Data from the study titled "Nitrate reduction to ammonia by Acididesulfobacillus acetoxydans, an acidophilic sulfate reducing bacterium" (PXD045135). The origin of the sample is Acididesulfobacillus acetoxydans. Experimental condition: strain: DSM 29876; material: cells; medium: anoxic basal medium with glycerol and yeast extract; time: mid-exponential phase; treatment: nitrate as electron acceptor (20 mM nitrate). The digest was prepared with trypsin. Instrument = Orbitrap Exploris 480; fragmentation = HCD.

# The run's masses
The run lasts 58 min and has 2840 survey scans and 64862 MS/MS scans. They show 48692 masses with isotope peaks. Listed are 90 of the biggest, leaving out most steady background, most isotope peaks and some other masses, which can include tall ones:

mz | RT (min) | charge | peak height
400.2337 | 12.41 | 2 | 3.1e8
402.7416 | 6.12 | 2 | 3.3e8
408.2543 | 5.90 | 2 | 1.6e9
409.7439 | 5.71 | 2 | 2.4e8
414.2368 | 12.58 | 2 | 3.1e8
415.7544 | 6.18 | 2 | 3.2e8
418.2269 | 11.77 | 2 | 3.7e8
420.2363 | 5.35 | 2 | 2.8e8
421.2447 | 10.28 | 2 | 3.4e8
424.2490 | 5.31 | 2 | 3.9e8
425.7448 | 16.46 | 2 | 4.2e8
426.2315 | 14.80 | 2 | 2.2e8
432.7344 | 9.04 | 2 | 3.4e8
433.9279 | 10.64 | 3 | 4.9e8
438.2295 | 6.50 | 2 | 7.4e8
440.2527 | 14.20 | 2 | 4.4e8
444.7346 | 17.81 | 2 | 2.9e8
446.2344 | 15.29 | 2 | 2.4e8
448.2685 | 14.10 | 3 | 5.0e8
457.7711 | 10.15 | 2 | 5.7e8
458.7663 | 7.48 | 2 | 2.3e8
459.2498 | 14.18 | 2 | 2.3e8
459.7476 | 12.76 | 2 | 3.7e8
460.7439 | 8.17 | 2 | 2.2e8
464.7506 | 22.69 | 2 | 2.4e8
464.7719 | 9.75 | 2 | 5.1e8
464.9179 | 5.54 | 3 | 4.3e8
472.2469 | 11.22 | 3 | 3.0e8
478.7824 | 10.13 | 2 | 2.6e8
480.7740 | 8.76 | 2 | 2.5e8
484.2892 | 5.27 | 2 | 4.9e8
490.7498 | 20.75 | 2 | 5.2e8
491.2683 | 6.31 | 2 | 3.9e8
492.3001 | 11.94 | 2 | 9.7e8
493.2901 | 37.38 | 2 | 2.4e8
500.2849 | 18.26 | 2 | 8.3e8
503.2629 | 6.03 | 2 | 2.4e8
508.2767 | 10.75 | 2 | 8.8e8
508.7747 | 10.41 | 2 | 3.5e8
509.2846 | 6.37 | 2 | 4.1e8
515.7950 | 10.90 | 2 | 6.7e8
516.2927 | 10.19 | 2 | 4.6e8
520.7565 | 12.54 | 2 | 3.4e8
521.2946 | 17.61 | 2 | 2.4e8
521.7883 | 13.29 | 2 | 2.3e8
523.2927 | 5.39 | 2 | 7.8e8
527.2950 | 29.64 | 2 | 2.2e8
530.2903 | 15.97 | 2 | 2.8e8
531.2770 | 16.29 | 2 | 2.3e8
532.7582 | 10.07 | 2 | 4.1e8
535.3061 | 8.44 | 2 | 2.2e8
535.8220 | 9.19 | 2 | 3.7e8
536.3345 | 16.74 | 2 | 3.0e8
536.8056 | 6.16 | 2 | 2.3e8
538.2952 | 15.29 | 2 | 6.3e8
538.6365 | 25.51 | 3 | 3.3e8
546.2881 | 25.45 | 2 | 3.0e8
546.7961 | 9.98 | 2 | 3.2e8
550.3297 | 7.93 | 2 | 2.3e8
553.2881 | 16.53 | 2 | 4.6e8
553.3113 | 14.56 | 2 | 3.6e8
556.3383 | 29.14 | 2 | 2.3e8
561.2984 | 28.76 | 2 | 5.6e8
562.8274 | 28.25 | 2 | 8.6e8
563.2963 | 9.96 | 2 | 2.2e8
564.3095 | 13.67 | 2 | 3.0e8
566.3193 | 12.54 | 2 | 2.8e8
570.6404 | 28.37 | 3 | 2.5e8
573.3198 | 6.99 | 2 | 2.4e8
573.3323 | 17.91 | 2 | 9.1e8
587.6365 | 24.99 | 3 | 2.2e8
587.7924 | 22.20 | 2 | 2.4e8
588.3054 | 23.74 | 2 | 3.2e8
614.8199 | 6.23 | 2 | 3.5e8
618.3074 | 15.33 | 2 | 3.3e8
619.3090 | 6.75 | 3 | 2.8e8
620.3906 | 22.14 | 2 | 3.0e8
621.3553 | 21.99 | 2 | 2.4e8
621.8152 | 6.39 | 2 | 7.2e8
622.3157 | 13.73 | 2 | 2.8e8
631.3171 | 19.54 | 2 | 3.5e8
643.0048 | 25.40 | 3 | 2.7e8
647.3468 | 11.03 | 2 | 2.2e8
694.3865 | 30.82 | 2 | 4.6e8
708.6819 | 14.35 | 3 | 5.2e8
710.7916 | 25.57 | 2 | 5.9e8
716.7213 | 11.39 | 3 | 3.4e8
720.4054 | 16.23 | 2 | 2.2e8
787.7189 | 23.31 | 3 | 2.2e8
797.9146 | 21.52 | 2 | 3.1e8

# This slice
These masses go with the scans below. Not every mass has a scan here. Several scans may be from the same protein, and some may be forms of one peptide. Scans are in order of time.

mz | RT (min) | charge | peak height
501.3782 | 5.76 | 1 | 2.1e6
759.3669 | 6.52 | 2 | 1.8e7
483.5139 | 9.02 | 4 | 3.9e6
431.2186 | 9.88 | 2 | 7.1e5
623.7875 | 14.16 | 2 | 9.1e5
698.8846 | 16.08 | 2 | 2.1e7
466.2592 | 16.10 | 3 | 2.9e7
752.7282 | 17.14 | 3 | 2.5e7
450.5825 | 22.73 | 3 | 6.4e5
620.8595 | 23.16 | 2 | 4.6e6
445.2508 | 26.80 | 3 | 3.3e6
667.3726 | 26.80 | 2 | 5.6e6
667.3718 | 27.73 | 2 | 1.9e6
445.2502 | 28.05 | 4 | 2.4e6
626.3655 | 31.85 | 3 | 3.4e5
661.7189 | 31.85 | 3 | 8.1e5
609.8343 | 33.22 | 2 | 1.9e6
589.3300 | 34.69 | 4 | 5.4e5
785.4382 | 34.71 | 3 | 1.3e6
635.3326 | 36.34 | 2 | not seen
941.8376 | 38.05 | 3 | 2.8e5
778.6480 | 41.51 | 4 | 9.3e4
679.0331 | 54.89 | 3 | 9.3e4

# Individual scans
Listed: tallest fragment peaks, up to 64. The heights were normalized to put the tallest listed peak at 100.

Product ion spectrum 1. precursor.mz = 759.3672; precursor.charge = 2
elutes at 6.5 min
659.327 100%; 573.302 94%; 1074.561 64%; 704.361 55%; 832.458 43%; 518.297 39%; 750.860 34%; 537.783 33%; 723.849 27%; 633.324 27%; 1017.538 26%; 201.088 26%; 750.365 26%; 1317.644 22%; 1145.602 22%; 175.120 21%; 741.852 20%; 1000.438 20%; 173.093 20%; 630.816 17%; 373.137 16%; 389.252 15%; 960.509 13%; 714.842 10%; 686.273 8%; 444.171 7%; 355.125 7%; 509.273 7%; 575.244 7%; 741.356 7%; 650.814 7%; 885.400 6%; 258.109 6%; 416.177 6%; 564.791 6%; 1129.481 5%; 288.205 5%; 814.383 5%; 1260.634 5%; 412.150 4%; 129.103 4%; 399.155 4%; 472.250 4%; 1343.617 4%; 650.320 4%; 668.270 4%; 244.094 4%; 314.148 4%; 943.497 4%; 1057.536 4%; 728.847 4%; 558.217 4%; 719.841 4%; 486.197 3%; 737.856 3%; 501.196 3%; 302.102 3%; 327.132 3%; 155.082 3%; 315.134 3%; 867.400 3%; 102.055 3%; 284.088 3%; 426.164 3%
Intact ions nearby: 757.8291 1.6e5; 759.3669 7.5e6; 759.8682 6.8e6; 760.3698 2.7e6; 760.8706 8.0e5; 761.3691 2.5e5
Peptide candidates:
- AEGDAGGQKADETLR - confident
Assigned peaks: 102.06 is imm E | 173.09 is a2 | 175.12 is y1 | 201.09 is b2 | 244.09 is internal GDA | 258.11 is b3 | 284.09 is internal EGD-18 | 288.21 is y2 | 302.10 is internal EGD | 314.15 is internal AGGQ | 355.13 is b4-18 | 373.14 is b4 | 389.25 is y3 | 416.18 is a5 | 426.16 is b5-18 | 444.17 is b5 | 472.25 is y8-17(2+) | 501.20 is b6 | 509.27 is y9(2+) | 518.30 is y4 | 537.78 is y10(2+) | 558.22 is b7 | 564.79 is y11-17(2+) | 573.30 is y11(2+) | 630.82 is y12(2+) | 633.32 is y5 | 650.32 is y13-18(2+) | 650.81 is y13-17(2+) | 659.33 is y13(2+) | 668.27 is b8-18 | 686.27 is b8 | 704.36 is y6 | 714.84 is y14-18(2+) | 723.85 is y14(2+) | 750.37 is precursor-18(2+) | 750.86 is precursor-17(2+) | 832.46 is y7 | 867.40 is b10-18 | 943.50 is y8-17 | 960.51 is y8 | 1000.44 is b11 | 1017.54 is y9 | 1057.54 is y10-17 | 1074.56 is y10 | 1129.48 is b12 | 1145.60 is y11 | 1260.63 is y12 | 1317.64 is y13 | 1343.62 is b14

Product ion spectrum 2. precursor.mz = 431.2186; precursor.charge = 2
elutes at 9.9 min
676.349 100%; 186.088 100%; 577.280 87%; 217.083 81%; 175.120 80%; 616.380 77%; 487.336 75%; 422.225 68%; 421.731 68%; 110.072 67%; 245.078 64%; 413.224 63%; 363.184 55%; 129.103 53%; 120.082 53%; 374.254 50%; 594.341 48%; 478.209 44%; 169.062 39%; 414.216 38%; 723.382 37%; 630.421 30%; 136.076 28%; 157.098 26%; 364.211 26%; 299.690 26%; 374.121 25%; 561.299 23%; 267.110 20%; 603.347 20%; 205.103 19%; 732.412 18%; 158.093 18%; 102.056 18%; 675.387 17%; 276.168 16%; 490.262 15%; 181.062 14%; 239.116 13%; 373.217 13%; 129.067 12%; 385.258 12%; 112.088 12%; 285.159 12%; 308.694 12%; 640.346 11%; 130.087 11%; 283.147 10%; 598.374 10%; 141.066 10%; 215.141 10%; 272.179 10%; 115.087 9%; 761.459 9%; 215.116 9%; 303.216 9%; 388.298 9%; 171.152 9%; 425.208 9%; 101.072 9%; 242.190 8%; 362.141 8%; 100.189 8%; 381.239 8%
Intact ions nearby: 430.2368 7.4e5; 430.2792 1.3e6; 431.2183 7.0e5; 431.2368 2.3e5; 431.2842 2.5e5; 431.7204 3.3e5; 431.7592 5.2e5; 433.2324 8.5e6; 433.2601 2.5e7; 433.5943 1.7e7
Peptide candidates:
- GQVVDMGR - confident
Assigned peaks: 101.07 is imm Q | 112.09 is imm R-17 | 158.09 is a2 | 169.06 is b2-17 | 175.12 is y1 | 186.09 is b2 | 215.12 is y2-17 | 285.16 is b3 | 363.18 is y3 | 478.21 is y4 | 577.28 is y5 | 676.35 is y6

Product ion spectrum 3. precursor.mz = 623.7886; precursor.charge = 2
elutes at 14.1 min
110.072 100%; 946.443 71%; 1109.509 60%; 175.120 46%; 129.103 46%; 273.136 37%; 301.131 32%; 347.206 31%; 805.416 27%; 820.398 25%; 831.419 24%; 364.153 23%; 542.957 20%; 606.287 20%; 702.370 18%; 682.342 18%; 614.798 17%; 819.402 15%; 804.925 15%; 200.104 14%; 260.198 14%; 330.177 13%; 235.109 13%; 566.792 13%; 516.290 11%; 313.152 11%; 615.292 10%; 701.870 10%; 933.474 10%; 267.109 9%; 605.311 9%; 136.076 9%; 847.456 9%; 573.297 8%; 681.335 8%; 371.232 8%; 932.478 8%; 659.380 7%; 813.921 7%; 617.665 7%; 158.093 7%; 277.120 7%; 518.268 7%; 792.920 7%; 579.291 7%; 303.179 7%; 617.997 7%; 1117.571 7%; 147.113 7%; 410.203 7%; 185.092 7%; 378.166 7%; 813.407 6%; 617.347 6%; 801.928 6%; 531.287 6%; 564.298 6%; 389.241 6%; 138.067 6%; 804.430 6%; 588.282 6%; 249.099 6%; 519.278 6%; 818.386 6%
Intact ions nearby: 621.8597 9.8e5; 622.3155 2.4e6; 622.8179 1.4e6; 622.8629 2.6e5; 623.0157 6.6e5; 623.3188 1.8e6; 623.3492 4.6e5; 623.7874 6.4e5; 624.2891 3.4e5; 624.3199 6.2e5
Peptide candidates:
- HYDEWANGVR - confident
Assigned peaks: 110.07 is imm H | 136.08 is imm Y | 158.09 is y1-17 | 175.12 is y1 | 273.14 is a2 | 301.13 is b2 | 516.29 is y5 | 702.37 is y6 | 813.41 is y7-18 | 831.42 is y7 | 946.44 is y8 | 1109.51 is y9

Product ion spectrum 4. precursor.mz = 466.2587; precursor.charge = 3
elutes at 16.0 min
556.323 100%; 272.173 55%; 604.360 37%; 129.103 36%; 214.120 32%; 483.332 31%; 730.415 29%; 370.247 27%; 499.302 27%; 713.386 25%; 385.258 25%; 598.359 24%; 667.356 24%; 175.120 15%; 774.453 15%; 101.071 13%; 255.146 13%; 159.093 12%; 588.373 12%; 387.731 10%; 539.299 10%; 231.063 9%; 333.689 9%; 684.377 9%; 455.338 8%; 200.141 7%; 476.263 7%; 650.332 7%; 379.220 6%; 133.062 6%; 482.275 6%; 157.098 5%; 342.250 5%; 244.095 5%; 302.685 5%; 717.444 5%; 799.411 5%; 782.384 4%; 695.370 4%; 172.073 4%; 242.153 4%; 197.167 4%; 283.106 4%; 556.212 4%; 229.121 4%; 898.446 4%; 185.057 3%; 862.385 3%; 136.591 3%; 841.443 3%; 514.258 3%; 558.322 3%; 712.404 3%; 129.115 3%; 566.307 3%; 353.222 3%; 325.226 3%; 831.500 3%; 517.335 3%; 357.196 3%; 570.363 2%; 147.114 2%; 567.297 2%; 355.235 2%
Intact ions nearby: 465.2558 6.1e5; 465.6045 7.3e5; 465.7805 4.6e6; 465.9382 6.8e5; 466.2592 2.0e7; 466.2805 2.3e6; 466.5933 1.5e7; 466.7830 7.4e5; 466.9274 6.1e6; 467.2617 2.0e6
Peptide candidates:
- KAGLLDDQGNLPR - confident
Assigned peaks: 101.07 is imm Q | 129.12 is imm R | 136.59 is y2(2+) | 172.07 is internal GN | 175.12 is y1 | 200.14 is b2 | 229.12 is internal LD | 231.06 is internal DD | 242.15 is internal AGL | 244.10 is internal DQ | 255.15 is y2-17 | 272.17 is y2 | 342.25 is a4 | 353.22 is b4-17 | 355.24 is internal AGLL | 357.20 is b7(2+) | 370.25 is b4 | 385.26 is y3 | 455.34 is a5 | 482.28 is y4-17 | 483.33 is b5 | 499.30 is y4 | 539.30 is y5-17 | 556.32 is y5 | 570.36 is a6 | 598.36 is b6 | 667.36 is y6-17 | 684.38 is y6 | 695.37 is b7-18 | 713.39 is b7 | 782.38 is y7-17 | 799.41 is y7 | 841.44 is b8

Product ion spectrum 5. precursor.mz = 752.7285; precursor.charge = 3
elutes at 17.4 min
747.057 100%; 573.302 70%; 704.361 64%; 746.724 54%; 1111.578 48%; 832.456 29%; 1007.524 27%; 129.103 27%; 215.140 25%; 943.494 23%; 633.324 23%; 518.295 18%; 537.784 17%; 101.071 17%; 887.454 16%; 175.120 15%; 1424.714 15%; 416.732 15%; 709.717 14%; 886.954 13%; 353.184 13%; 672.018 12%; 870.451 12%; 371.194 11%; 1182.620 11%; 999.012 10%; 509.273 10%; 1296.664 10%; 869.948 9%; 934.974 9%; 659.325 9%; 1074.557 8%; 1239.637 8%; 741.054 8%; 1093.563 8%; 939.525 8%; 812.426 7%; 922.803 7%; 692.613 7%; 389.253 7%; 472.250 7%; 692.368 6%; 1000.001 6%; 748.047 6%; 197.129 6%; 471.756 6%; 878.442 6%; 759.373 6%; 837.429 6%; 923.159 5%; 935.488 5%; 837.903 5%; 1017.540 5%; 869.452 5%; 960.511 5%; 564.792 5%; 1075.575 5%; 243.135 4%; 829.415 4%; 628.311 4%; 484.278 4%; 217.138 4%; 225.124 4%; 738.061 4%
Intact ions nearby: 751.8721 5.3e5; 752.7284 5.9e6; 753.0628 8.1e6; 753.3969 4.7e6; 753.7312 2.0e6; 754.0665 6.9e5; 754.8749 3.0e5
Against scan 1, the neutral mass is about 738.44 Da heavier. Shared peaks include scan 1's y7, y8, y9, y9(2+), y10, y10(2+), y11(2+) and y13(2+). Moved by the same mass: scan 1's b2 to 939.53 (b8 here), b4 to 1111.58 (b10 here), b5 to 1182.62 (b11 here), b6 to 1239.64 (b12 here), b7 to 1296.66 (b13 here).
Peptide candidates:
- ELQIVRAEGDAGGQKADETLR - confident
Assigned peaks: 101.07 is imm Q | 175.12 is y1 | 215.14 is a2 | 225.12 is b2-18 | 243.14 is b2 | 353.18 is b3-18 | 371.19 is b3 | 389.25 is y3 | 416.73 is y7(2+) | 471.76 is y8-18(2+) | 472.25 is y8-17(2+) | 484.28 is b4 | 509.27 is y9(2+) | 518.30 is y4 | 537.78 is y10(2+) | 564.79 is y11-17(2+) | 573.30 is y11(2+) | 633.32 is y5 | 659.33 is y13(2+) | 672.02 is y19(3+) | 704.36 is y6 | 709.72 is y20(3+) | 746.72 is precursor-18(3+) | 747.06 is precursor-17(3+) | 759.37 is y15(2+) | 812.43 is b16(2+) | 832.46 is y7 | 869.95 is b17(2+) | 870.45 is b17(2+) iso1 | 878.44 is y17-17(2+) | 886.95 is y17(2+) | 887.45 is y17(2+) iso1 | 934.97 is y18-17(2+) | 939.53 is b8 | 943.49 is y18(2+) | 960.51 is y8 | 999.01 is y19-17(2+) | 1007.52 is y19(2+) | 1017.54 is y9 | 1074.56 is y10 | 1093.56 is b10-18 | 1111.58 is b10 | 1182.62 is b11 | 1239.64 is b12 | 1296.66 is b13 | 1424.71 is b14

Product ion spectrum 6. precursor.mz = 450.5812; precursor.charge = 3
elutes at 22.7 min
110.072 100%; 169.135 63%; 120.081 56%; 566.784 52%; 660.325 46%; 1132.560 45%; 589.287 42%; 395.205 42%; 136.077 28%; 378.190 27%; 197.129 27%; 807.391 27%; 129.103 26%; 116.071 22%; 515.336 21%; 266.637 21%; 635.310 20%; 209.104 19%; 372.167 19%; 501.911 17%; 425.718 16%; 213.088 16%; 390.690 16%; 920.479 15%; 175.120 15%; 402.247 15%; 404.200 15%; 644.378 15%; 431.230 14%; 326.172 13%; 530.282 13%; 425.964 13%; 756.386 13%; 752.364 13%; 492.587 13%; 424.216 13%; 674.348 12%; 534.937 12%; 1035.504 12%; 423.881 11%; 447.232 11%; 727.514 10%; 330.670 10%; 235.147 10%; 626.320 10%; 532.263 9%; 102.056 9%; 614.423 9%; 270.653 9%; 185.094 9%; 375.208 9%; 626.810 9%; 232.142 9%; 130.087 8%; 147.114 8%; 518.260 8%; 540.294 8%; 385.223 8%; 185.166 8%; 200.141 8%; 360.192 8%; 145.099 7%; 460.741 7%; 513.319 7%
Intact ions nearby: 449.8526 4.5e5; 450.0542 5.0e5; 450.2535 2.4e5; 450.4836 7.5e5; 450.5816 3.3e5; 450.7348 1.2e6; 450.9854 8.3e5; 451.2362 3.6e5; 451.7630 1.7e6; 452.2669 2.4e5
Peptide candidates:
- M[+15.9949]KVPSFELQVR - fairly confident
Assigned peaks: 102.06 is imm E | 120.08 is imm F | 175.12 is y1 | 375.21 is b3 | 385.22 is y3-17 | 402.25 is y3 | 431.23 is y7-17(2+) | 515.34 is y4 | 644.38 is y5
Probable second peptide in the scan: VPVYAHPDLFAGHYGR, 4+, precursor 450.48. Ions: 197.13 is b2 | 232.14 is y2 | 395.21 is y3 | 532.26 is y4 | 589.29 is y5 | 660.33 is y6 | 807.39 is y7 | 920.48 is y8 | 1035.50 is y9 | 1132.56 is y10

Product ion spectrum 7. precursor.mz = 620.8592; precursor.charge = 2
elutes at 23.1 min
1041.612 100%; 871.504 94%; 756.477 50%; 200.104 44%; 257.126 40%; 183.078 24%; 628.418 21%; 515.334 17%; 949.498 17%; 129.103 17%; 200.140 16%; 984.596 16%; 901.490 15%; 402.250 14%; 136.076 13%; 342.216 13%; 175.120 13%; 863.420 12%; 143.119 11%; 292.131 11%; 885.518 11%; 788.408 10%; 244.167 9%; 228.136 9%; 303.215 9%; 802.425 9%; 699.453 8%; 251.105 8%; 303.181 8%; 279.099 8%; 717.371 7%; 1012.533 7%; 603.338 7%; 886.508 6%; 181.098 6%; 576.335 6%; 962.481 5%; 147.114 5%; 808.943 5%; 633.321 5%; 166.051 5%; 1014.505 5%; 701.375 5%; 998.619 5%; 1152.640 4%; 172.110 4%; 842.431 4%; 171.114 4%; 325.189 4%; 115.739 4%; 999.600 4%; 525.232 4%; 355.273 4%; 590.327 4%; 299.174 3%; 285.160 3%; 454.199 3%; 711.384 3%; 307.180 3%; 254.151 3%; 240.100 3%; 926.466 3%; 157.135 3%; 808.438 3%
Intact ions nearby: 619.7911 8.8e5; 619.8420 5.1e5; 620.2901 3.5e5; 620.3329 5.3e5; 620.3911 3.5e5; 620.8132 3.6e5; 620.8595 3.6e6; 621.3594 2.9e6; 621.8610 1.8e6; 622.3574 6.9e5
Peptide candidates:
- AQGIDGALLVQR - confident
Assigned peaks: 172.11 is a2 | 175.12 is y1 | 183.08 is b2-17 | 200.10 is b2 | 240.10 is b3-17 | 257.13 is b3 | 299.17 is internal QGI | 303.18 is y2 | 402.25 is y3 | 515.33 is y4 | 525.23 is b6-17 | 576.34 is y11-18(2+) | 628.42 is y5 | 699.45 is y6 | 756.48 is y7 | 871.50 is y8 | 984.60 is y9 | 1041.61 is y10 | 1152.64 is y11-17
Probable second peptide in the scan: GIGILASNGGNIR, 2+, precursor 621.36. Ions: 171.11 is b2 | 228.14 is b3 | 717.37 is y7 | 788.41 is y8 | 901.49 is y9

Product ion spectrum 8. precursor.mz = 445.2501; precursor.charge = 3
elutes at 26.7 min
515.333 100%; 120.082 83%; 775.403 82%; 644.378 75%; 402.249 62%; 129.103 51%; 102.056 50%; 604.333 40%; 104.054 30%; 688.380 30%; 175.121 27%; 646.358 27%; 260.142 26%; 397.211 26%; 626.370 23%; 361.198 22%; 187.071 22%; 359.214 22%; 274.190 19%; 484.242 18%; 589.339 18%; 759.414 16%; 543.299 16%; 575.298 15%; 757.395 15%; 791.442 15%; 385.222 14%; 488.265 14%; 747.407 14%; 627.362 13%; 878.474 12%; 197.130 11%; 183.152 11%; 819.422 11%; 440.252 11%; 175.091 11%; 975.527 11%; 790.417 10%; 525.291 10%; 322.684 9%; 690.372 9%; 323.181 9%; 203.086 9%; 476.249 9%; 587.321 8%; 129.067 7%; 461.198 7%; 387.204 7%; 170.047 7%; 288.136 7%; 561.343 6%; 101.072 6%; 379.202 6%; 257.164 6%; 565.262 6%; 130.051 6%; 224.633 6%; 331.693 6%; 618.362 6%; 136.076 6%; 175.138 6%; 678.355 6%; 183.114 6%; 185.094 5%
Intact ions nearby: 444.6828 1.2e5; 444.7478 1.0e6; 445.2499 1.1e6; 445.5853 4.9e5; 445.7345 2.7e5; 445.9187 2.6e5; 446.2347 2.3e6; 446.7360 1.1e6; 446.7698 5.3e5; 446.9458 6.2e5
Against scan 6, this peptide measures about 15.99 Da lighter. Shared peaks include scan 6's y1, y3, y4 and y5. Moved by the same mass: scan 6's b3 to 359.21.
Peptide candidates:
- MKVPSFELQVR - confident
Assigned peaks: 101.07 is imm Q | 102.06 is imm E | 104.05 is imm M | 120.08 is imm F | 175.12 is y1 | 185.09 is internal PS | 197.13 is internal VP | 257.16 is y2-17 | 260.14 is b2 | 274.19 is y2 | 322.68 is y5(2+) | 359.21 is b3 | 385.22 is y3-17 | 402.25 is y3 | 488.27 is y8(2+) | 515.33 is y4 | 525.29 is b5-18 | 543.30 is b5 | 626.37 is y5-18 | 627.36 is y5-17 | 644.38 is y5 | 690.37 is b6 | 791.44 is y6 | 819.42 is b7 | 878.47 is y7 | 975.53 is y8

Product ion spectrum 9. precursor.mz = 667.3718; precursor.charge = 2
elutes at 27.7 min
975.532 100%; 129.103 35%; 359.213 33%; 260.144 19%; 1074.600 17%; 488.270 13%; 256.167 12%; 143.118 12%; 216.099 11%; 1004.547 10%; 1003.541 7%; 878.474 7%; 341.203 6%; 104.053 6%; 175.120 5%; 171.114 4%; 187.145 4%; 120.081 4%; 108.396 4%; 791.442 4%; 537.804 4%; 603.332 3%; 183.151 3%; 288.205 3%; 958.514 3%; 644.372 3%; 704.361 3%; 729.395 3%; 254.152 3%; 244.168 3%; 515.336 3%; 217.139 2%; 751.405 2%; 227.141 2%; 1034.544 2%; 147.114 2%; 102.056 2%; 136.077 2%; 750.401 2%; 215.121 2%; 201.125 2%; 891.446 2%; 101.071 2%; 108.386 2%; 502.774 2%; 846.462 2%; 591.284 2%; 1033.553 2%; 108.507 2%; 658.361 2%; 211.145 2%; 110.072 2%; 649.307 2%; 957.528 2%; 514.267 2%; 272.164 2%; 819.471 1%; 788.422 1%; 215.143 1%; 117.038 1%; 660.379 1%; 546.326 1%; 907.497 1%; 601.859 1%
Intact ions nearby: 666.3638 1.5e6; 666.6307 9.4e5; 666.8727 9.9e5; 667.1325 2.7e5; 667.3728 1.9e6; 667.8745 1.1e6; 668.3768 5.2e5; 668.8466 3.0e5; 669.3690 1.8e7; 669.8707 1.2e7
The same neutral mass as scan 8, at another charge. Recurring here: that scan's b3, y1, y4, y5, y6, y7, y8 and y8(2+).
Peptide candidates:
- MKVPSFELQVR - confident
Assigned peaks: 101.07 is imm Q | 102.06 is imm E | 104.05 is imm M | 120.08 is imm F | 175.12 is y1 | 260.14 is b2 | 341.20 is b3-18 | 359.21 is b3 | 488.27 is y8(2+) | 515.34 is y4 | 537.80 is y9(2+) | 644.37 is y5 | 658.36 is precursor-18(2+) | 791.44 is y6 | 878.47 is y7 | 957.53 is y8-18 | 958.51 is y8-17 | 975.53 is y8 | 1074.60 is y9

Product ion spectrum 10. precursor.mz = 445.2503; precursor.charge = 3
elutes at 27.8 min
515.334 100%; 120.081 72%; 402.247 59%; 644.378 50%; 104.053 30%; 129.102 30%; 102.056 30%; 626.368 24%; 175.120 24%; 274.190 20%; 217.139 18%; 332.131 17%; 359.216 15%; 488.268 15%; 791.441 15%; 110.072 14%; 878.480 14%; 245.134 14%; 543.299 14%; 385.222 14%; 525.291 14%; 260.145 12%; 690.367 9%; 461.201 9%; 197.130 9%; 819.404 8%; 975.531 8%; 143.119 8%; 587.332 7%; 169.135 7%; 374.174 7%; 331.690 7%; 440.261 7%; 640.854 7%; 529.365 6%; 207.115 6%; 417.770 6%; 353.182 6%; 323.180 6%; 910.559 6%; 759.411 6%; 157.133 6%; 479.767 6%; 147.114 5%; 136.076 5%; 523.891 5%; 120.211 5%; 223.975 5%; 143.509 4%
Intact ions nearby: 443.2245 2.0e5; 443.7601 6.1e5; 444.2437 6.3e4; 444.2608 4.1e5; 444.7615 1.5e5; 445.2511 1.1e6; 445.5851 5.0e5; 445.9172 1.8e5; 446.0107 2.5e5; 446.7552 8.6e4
The same neutral mass as scan 9, at another charge and at about the same time. The peaks in common include that scan's b3, y1, y4, y5, y6, y7, y8 and y8(2+).
Peptide candidates:
- MKVPSFELQVR - confident
Assigned peaks: 102.06 is imm E | 104.05 is imm M | 120.08 is imm F | 169.14 is internal VP-28 | 175.12 is y1 | 197.13 is internal VP | 260.15 is b2 | 274.19 is y2 | 359.22 is b3 | 385.22 is y3-17 | 402.25 is y3 | 488.27 is y8(2+) | 515.33 is y4 | 525.29 is b5-18 | 543.30 is b5 | 626.37 is y5-18 | 644.38 is y5 | 690.37 is b6 | 791.44 is y6 | 819.40 is b7 | 878.48 is y7 | 975.53 is y8

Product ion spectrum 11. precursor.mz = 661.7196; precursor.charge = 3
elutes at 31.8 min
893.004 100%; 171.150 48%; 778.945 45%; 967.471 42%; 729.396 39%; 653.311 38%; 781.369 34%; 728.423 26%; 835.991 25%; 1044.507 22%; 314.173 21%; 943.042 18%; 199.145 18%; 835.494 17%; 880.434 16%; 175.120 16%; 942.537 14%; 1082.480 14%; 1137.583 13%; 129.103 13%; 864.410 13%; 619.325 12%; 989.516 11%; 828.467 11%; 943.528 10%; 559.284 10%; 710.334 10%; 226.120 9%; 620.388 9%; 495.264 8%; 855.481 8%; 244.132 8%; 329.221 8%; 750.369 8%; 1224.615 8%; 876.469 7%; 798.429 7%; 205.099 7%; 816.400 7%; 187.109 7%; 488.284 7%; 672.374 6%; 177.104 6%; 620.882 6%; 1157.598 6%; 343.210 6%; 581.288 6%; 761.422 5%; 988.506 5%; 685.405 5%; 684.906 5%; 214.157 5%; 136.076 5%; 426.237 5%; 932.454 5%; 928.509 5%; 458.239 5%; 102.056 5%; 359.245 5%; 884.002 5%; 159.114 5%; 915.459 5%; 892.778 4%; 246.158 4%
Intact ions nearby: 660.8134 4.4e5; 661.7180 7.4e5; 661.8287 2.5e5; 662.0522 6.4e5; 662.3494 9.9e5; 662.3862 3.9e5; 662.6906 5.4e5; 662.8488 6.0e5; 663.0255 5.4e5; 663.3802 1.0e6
Peptide candidates:
- VVDLTSEAVVNRELALVR - confident
Assigned peaks: 102.06 is imm E | 171.15 is a2 | 175.12 is y1 | 199.15 is b2 | 314.17 is b3 | 620.39 is y11(2+) | 684.91 is y12(2+) | 685.41 is y12(2+) iso1 | 728.42 is y13(2+) | 778.95 is y14(2+) | 835.49 is y15(2+) | 835.99 is y15(2+) iso1 | 855.48 is b16(2+) | 884.00 is y16-18(2+) | 893.00 is y16(2+) | 942.54 is y17(2+) | 943.04 is y17(2+) iso1
Probable second peptide in the scan: VSGLSVAEMFQR, 2+, precursor 662.35. Ions: 187.11 is b2 | 244.13 is b3 | 581.29 is y4 | 710.33 is y5 | 781.37 is y6 | 880.43 is y7 | 967.47 is y8 | 1137.58 is y10 | 1224.62 is y11

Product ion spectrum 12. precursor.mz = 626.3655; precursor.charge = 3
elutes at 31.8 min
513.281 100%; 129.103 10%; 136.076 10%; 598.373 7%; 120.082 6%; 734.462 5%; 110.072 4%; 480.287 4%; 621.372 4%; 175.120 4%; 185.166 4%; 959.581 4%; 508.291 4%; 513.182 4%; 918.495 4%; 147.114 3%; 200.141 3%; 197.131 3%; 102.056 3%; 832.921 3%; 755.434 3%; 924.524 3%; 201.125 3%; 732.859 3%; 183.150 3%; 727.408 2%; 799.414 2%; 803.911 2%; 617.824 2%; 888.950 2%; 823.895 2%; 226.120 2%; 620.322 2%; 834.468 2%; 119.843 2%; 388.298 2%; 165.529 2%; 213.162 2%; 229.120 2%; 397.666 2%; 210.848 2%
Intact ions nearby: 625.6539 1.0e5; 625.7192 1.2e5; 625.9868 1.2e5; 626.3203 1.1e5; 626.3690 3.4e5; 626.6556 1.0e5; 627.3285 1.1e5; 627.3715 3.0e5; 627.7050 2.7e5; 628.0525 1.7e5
Peptide candidates:
- LKEAAEIYPQLLVYAR - fairly confident
Assigned peaks: 102.06 is imm E | 136.08 is imm Y | 175.12 is y1 | 480.29 is y8(2+) | 508.29 is y4 | 621.37 is y5 | 734.46 is y6 | 755.43 is b7 | 918.50 is b8 | 959.58 is y8

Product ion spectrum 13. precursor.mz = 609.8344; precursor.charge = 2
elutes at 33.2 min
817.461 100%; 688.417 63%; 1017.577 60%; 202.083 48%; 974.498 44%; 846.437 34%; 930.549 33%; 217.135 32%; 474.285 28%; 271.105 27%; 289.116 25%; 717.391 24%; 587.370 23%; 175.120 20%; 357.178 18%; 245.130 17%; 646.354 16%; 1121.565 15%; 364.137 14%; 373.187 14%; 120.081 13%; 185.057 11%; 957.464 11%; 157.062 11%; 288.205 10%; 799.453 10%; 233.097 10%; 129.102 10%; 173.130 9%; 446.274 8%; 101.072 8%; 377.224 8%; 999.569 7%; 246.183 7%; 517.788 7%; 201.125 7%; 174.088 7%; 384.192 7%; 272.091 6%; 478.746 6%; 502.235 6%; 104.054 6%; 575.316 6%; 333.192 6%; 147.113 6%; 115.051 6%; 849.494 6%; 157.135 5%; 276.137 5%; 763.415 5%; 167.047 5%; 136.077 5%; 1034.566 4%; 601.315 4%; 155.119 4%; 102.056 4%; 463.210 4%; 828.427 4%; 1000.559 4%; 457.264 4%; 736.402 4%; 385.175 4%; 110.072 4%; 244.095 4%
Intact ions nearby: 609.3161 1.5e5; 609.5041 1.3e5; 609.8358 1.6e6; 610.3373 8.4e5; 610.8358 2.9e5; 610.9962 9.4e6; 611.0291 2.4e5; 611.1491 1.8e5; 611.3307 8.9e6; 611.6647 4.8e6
Peptide candidates:
- SNSLETLWLR - confident
Assigned peaks: 102.06 is imm E | 173.13 is internal SL-28 | 174.09 is a2 | 175.12 is y1 | 185.06 is b2-17 | 201.13 is internal SL | 202.08 is b2 | 271.11 is b3-18 | 272.09 is b3-17 | 288.21 is y2 | 289.12 is b3 | 384.19 is b4-18 | 385.18 is b4-17 | 474.29 is y3 | 587.37 is y4 | 601.32 is precursor-17(2+) | 688.42 is y5 | 799.45 is y6-18 | 817.46 is y6 | 930.55 is y7 | 999.57 is y8-18 | 1000.56 is y8-17 | 1017.58 is y8

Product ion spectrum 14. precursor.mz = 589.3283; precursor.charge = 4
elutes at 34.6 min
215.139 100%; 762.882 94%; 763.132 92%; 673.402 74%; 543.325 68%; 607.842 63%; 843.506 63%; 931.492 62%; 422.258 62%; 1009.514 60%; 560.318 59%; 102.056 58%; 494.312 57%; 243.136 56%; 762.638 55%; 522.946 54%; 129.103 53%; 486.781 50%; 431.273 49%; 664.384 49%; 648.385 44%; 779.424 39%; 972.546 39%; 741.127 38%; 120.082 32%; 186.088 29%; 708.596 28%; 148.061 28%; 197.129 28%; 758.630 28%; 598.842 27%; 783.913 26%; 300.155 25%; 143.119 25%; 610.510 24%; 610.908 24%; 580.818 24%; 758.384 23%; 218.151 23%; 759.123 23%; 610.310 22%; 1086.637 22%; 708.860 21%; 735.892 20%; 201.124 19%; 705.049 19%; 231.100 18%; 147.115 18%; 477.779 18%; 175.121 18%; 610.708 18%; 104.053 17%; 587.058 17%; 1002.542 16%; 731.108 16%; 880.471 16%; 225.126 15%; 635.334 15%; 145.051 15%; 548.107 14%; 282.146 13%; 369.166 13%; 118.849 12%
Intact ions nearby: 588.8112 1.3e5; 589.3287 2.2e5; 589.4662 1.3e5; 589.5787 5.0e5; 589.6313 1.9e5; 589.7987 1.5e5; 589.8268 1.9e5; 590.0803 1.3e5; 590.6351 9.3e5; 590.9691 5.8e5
Peptide candidates:
- EILRPGMTELELEGLLEGKAR - confident
Assigned peaks: 102.06 is a1 | 104.05 is imm M | 175.12 is y1 | 215.14 is a2 | 225.13 is b2-18 | 231.10 is internal TE | 243.14 is b2 | 282.15 is internal LEG-18 | 300.16 is internal LEG | 422.26 is y8(2+) | 431.27 is y4 | 477.78 is y9-18(2+) | 486.78 is y9(2+) | 494.31 is b4-18 | 543.33 is y10(2+) | 560.32 is y5 | 598.84 is y11-18(2+) | 607.84 is y11(2+) | 635.33 is b11(2+) | 648.39 is b6-18 | 664.38 is y12(2+) | 673.40 is y6 | 779.42 is y14(2+) | 843.51 is y8 | 880.47 is b8-18 | 972.55 is y9 | 1009.51 is b9-18

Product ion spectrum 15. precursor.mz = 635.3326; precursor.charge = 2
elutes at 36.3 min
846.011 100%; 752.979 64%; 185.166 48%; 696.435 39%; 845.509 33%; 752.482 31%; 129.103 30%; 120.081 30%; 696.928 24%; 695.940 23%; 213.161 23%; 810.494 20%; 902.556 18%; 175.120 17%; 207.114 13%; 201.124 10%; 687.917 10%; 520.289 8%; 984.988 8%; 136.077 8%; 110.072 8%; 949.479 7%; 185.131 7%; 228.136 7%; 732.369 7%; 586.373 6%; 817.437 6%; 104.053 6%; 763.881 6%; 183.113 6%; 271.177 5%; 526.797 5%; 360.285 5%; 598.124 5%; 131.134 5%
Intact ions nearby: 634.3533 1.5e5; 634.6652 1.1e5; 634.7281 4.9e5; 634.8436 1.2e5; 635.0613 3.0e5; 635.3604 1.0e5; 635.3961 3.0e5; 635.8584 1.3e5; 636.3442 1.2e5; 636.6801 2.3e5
Peptide candidates: unknown

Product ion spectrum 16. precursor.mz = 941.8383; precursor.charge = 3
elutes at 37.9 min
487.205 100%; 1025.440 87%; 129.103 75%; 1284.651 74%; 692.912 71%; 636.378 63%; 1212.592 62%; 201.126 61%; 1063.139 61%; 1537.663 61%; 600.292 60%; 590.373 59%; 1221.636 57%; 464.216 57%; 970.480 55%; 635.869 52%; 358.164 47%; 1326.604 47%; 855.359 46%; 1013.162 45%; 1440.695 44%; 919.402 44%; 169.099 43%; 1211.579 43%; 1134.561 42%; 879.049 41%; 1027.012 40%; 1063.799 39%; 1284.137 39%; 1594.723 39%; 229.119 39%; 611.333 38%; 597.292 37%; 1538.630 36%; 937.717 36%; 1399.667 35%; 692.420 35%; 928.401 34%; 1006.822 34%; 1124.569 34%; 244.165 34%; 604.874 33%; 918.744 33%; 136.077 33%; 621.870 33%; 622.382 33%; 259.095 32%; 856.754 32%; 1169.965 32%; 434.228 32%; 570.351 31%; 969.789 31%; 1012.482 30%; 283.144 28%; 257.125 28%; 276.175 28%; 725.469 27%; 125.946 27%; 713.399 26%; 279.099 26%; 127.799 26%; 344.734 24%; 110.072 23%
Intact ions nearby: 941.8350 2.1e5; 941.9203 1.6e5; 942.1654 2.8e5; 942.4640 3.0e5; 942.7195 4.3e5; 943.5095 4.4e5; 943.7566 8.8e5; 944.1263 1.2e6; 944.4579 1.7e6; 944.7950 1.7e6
Peptide candidates: unidentified

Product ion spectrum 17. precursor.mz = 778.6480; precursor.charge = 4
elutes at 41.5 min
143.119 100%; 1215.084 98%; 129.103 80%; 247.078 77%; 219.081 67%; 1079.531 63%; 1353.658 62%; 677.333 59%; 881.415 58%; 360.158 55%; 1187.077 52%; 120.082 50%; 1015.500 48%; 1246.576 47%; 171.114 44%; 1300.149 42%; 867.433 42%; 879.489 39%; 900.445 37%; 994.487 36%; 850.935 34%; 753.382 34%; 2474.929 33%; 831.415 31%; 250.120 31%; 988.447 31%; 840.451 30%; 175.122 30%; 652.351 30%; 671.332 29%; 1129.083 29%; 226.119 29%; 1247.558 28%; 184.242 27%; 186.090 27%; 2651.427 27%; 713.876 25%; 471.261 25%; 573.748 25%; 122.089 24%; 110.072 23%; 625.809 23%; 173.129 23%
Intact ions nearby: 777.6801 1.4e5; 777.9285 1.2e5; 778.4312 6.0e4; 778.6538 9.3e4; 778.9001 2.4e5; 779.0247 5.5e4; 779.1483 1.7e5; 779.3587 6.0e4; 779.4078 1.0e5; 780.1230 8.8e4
Peptide candidates:
- GIGSVVGIGDVEEAQAALAKHYDEWANGVR - fairly confident
Assigned peaks: 110.07 is imm H | 143.12 is a2 | 171.11 is b2 | 175.12 is y1 | 831.42 is y7 | 850.94 is y15(2+) | 1079.53 is y19(2+) | 1129.08 is y20(2+) | 1215.08 is y22(2+) | 1246.58 is y10 | 1300.15 is y24(2+)

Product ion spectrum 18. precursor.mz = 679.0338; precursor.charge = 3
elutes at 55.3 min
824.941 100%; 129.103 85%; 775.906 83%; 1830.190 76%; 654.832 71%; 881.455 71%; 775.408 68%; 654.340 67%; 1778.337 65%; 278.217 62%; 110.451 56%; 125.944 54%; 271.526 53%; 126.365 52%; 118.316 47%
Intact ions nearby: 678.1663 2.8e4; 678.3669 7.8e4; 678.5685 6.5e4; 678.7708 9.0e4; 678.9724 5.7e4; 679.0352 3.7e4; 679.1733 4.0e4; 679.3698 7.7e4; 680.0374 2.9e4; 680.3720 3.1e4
Peptide candidates:
- SSVIVELTGDGEKIDAFVR - tentative
Assigned peaks: 654.34 is y12(2+) | 775.41 is y14(2+) | 775.91 is y14(2+) iso1 | 824.94 is y15(2+) | 881.46 is b17(2+)

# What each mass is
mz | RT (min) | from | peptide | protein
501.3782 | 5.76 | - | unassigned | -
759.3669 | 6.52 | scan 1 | AEGDAGGQKADETLR | Creatinase/Aminopeptidase P/Spt16, N-terminal (A0A8S0XV61)
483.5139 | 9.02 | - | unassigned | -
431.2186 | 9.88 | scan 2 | GQVVDMGR | Acetolactate synthase small subunit (A0A8S0Y360)
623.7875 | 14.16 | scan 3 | HYDEWANGVR | Glycosyl transferase group 1 (A0A8S0Y1L7)
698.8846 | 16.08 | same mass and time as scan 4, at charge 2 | KAGLLDDQGNLPR | Guanine/hypoxanthine permease PbuG (A0A8S0XD00)
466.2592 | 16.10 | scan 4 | KAGLLDDQGNLPR | Guanine/hypoxanthine permease PbuG (A0A8S0XD00)
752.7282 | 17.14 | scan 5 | ELQIVRAEGDAGGQKADETLR | Creatinase/Aminopeptidase P/Spt16, N-terminal (A0A8S0XV61)
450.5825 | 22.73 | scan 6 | M[+15.9949]KVPSFELQVR | Creatinase/Aminopeptidase P/Spt16, N-terminal (A0A8S0XV61)
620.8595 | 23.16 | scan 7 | AQGIDGALLVQR | Creatinase/Aminopeptidase P/Spt16, N-terminal (A0A8S0XV61)
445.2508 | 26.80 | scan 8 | MKVPSFELQVR | Creatinase/Aminopeptidase P/Spt16, N-terminal (A0A8S0XV61)
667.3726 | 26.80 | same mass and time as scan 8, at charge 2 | MKVPSFELQVR | Creatinase/Aminopeptidase P/Spt16, N-terminal (A0A8S0XV61)
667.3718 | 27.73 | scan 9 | MKVPSFELQVR | Creatinase/Aminopeptidase P/Spt16, N-terminal (A0A8S0XV61)
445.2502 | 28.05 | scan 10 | MKVPSFELQVR | Creatinase/Aminopeptidase P/Spt16, N-terminal (A0A8S0XV61)
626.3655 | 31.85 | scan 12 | LKEAAEIYPQLLVYAR | Creatinase/Aminopeptidase P/Spt16, N-terminal (A0A8S0XV61)
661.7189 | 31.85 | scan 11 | VVDLTSEAVVNRELALVR | Acetolactate synthase small subunit (A0A8S0Y360)
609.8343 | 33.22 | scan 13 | SNSLETLWLR | Glycosyl transferase group 1 (A0A8S0Y1L7)
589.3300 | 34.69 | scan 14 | EILRPGMTELELEGLLEGKAR | Creatinase/Aminopeptidase P/Spt16, N-terminal (A0A8S0XV61)
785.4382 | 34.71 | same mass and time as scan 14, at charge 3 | EILRPGMTELELEGLLEGKAR | Creatinase/Aminopeptidase P/Spt16, N-terminal (A0A8S0XV61)
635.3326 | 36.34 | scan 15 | unassigned | -
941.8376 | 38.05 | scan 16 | unassigned | -
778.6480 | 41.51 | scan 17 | GIGSVVGIGDVEEAQAALAKHYDEWANGVR | Glycosyl transferase group 1 (A0A8S0Y1L7)
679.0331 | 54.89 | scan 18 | SSVIVELTGDGEKIDAFVR (uncertain) | Acetolactate synthase small subunit (A0A8S0Y360), if the peptide is right

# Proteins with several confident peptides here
- Scans 1, 5, 6, 7, 8, 9, 10, 12 and 14: 6 peptides of Creatinase/Aminopeptidase P/Spt16, N-terminal (DEACI_0686, A0A8S0XV61). These scans cover residues 1-11, 21-32, 144-180 and 391-411 of its 411 residues.
- Scans 2 and 11: 2 peptides of Acetolactate synthase small subunit (DEACI_2332, A0A8S0Y360). These scans cover residues 73-90 and 110-117 of its 159 residues. Scan 18 may belong here too.
- Scans 3, 13 and 17: 3 peptides of Glycosyl transferase group 1 (DEACI_0251, A0A8S0Y1L7). These scans cover residues 76-85 and 451-480 of its 521 residues.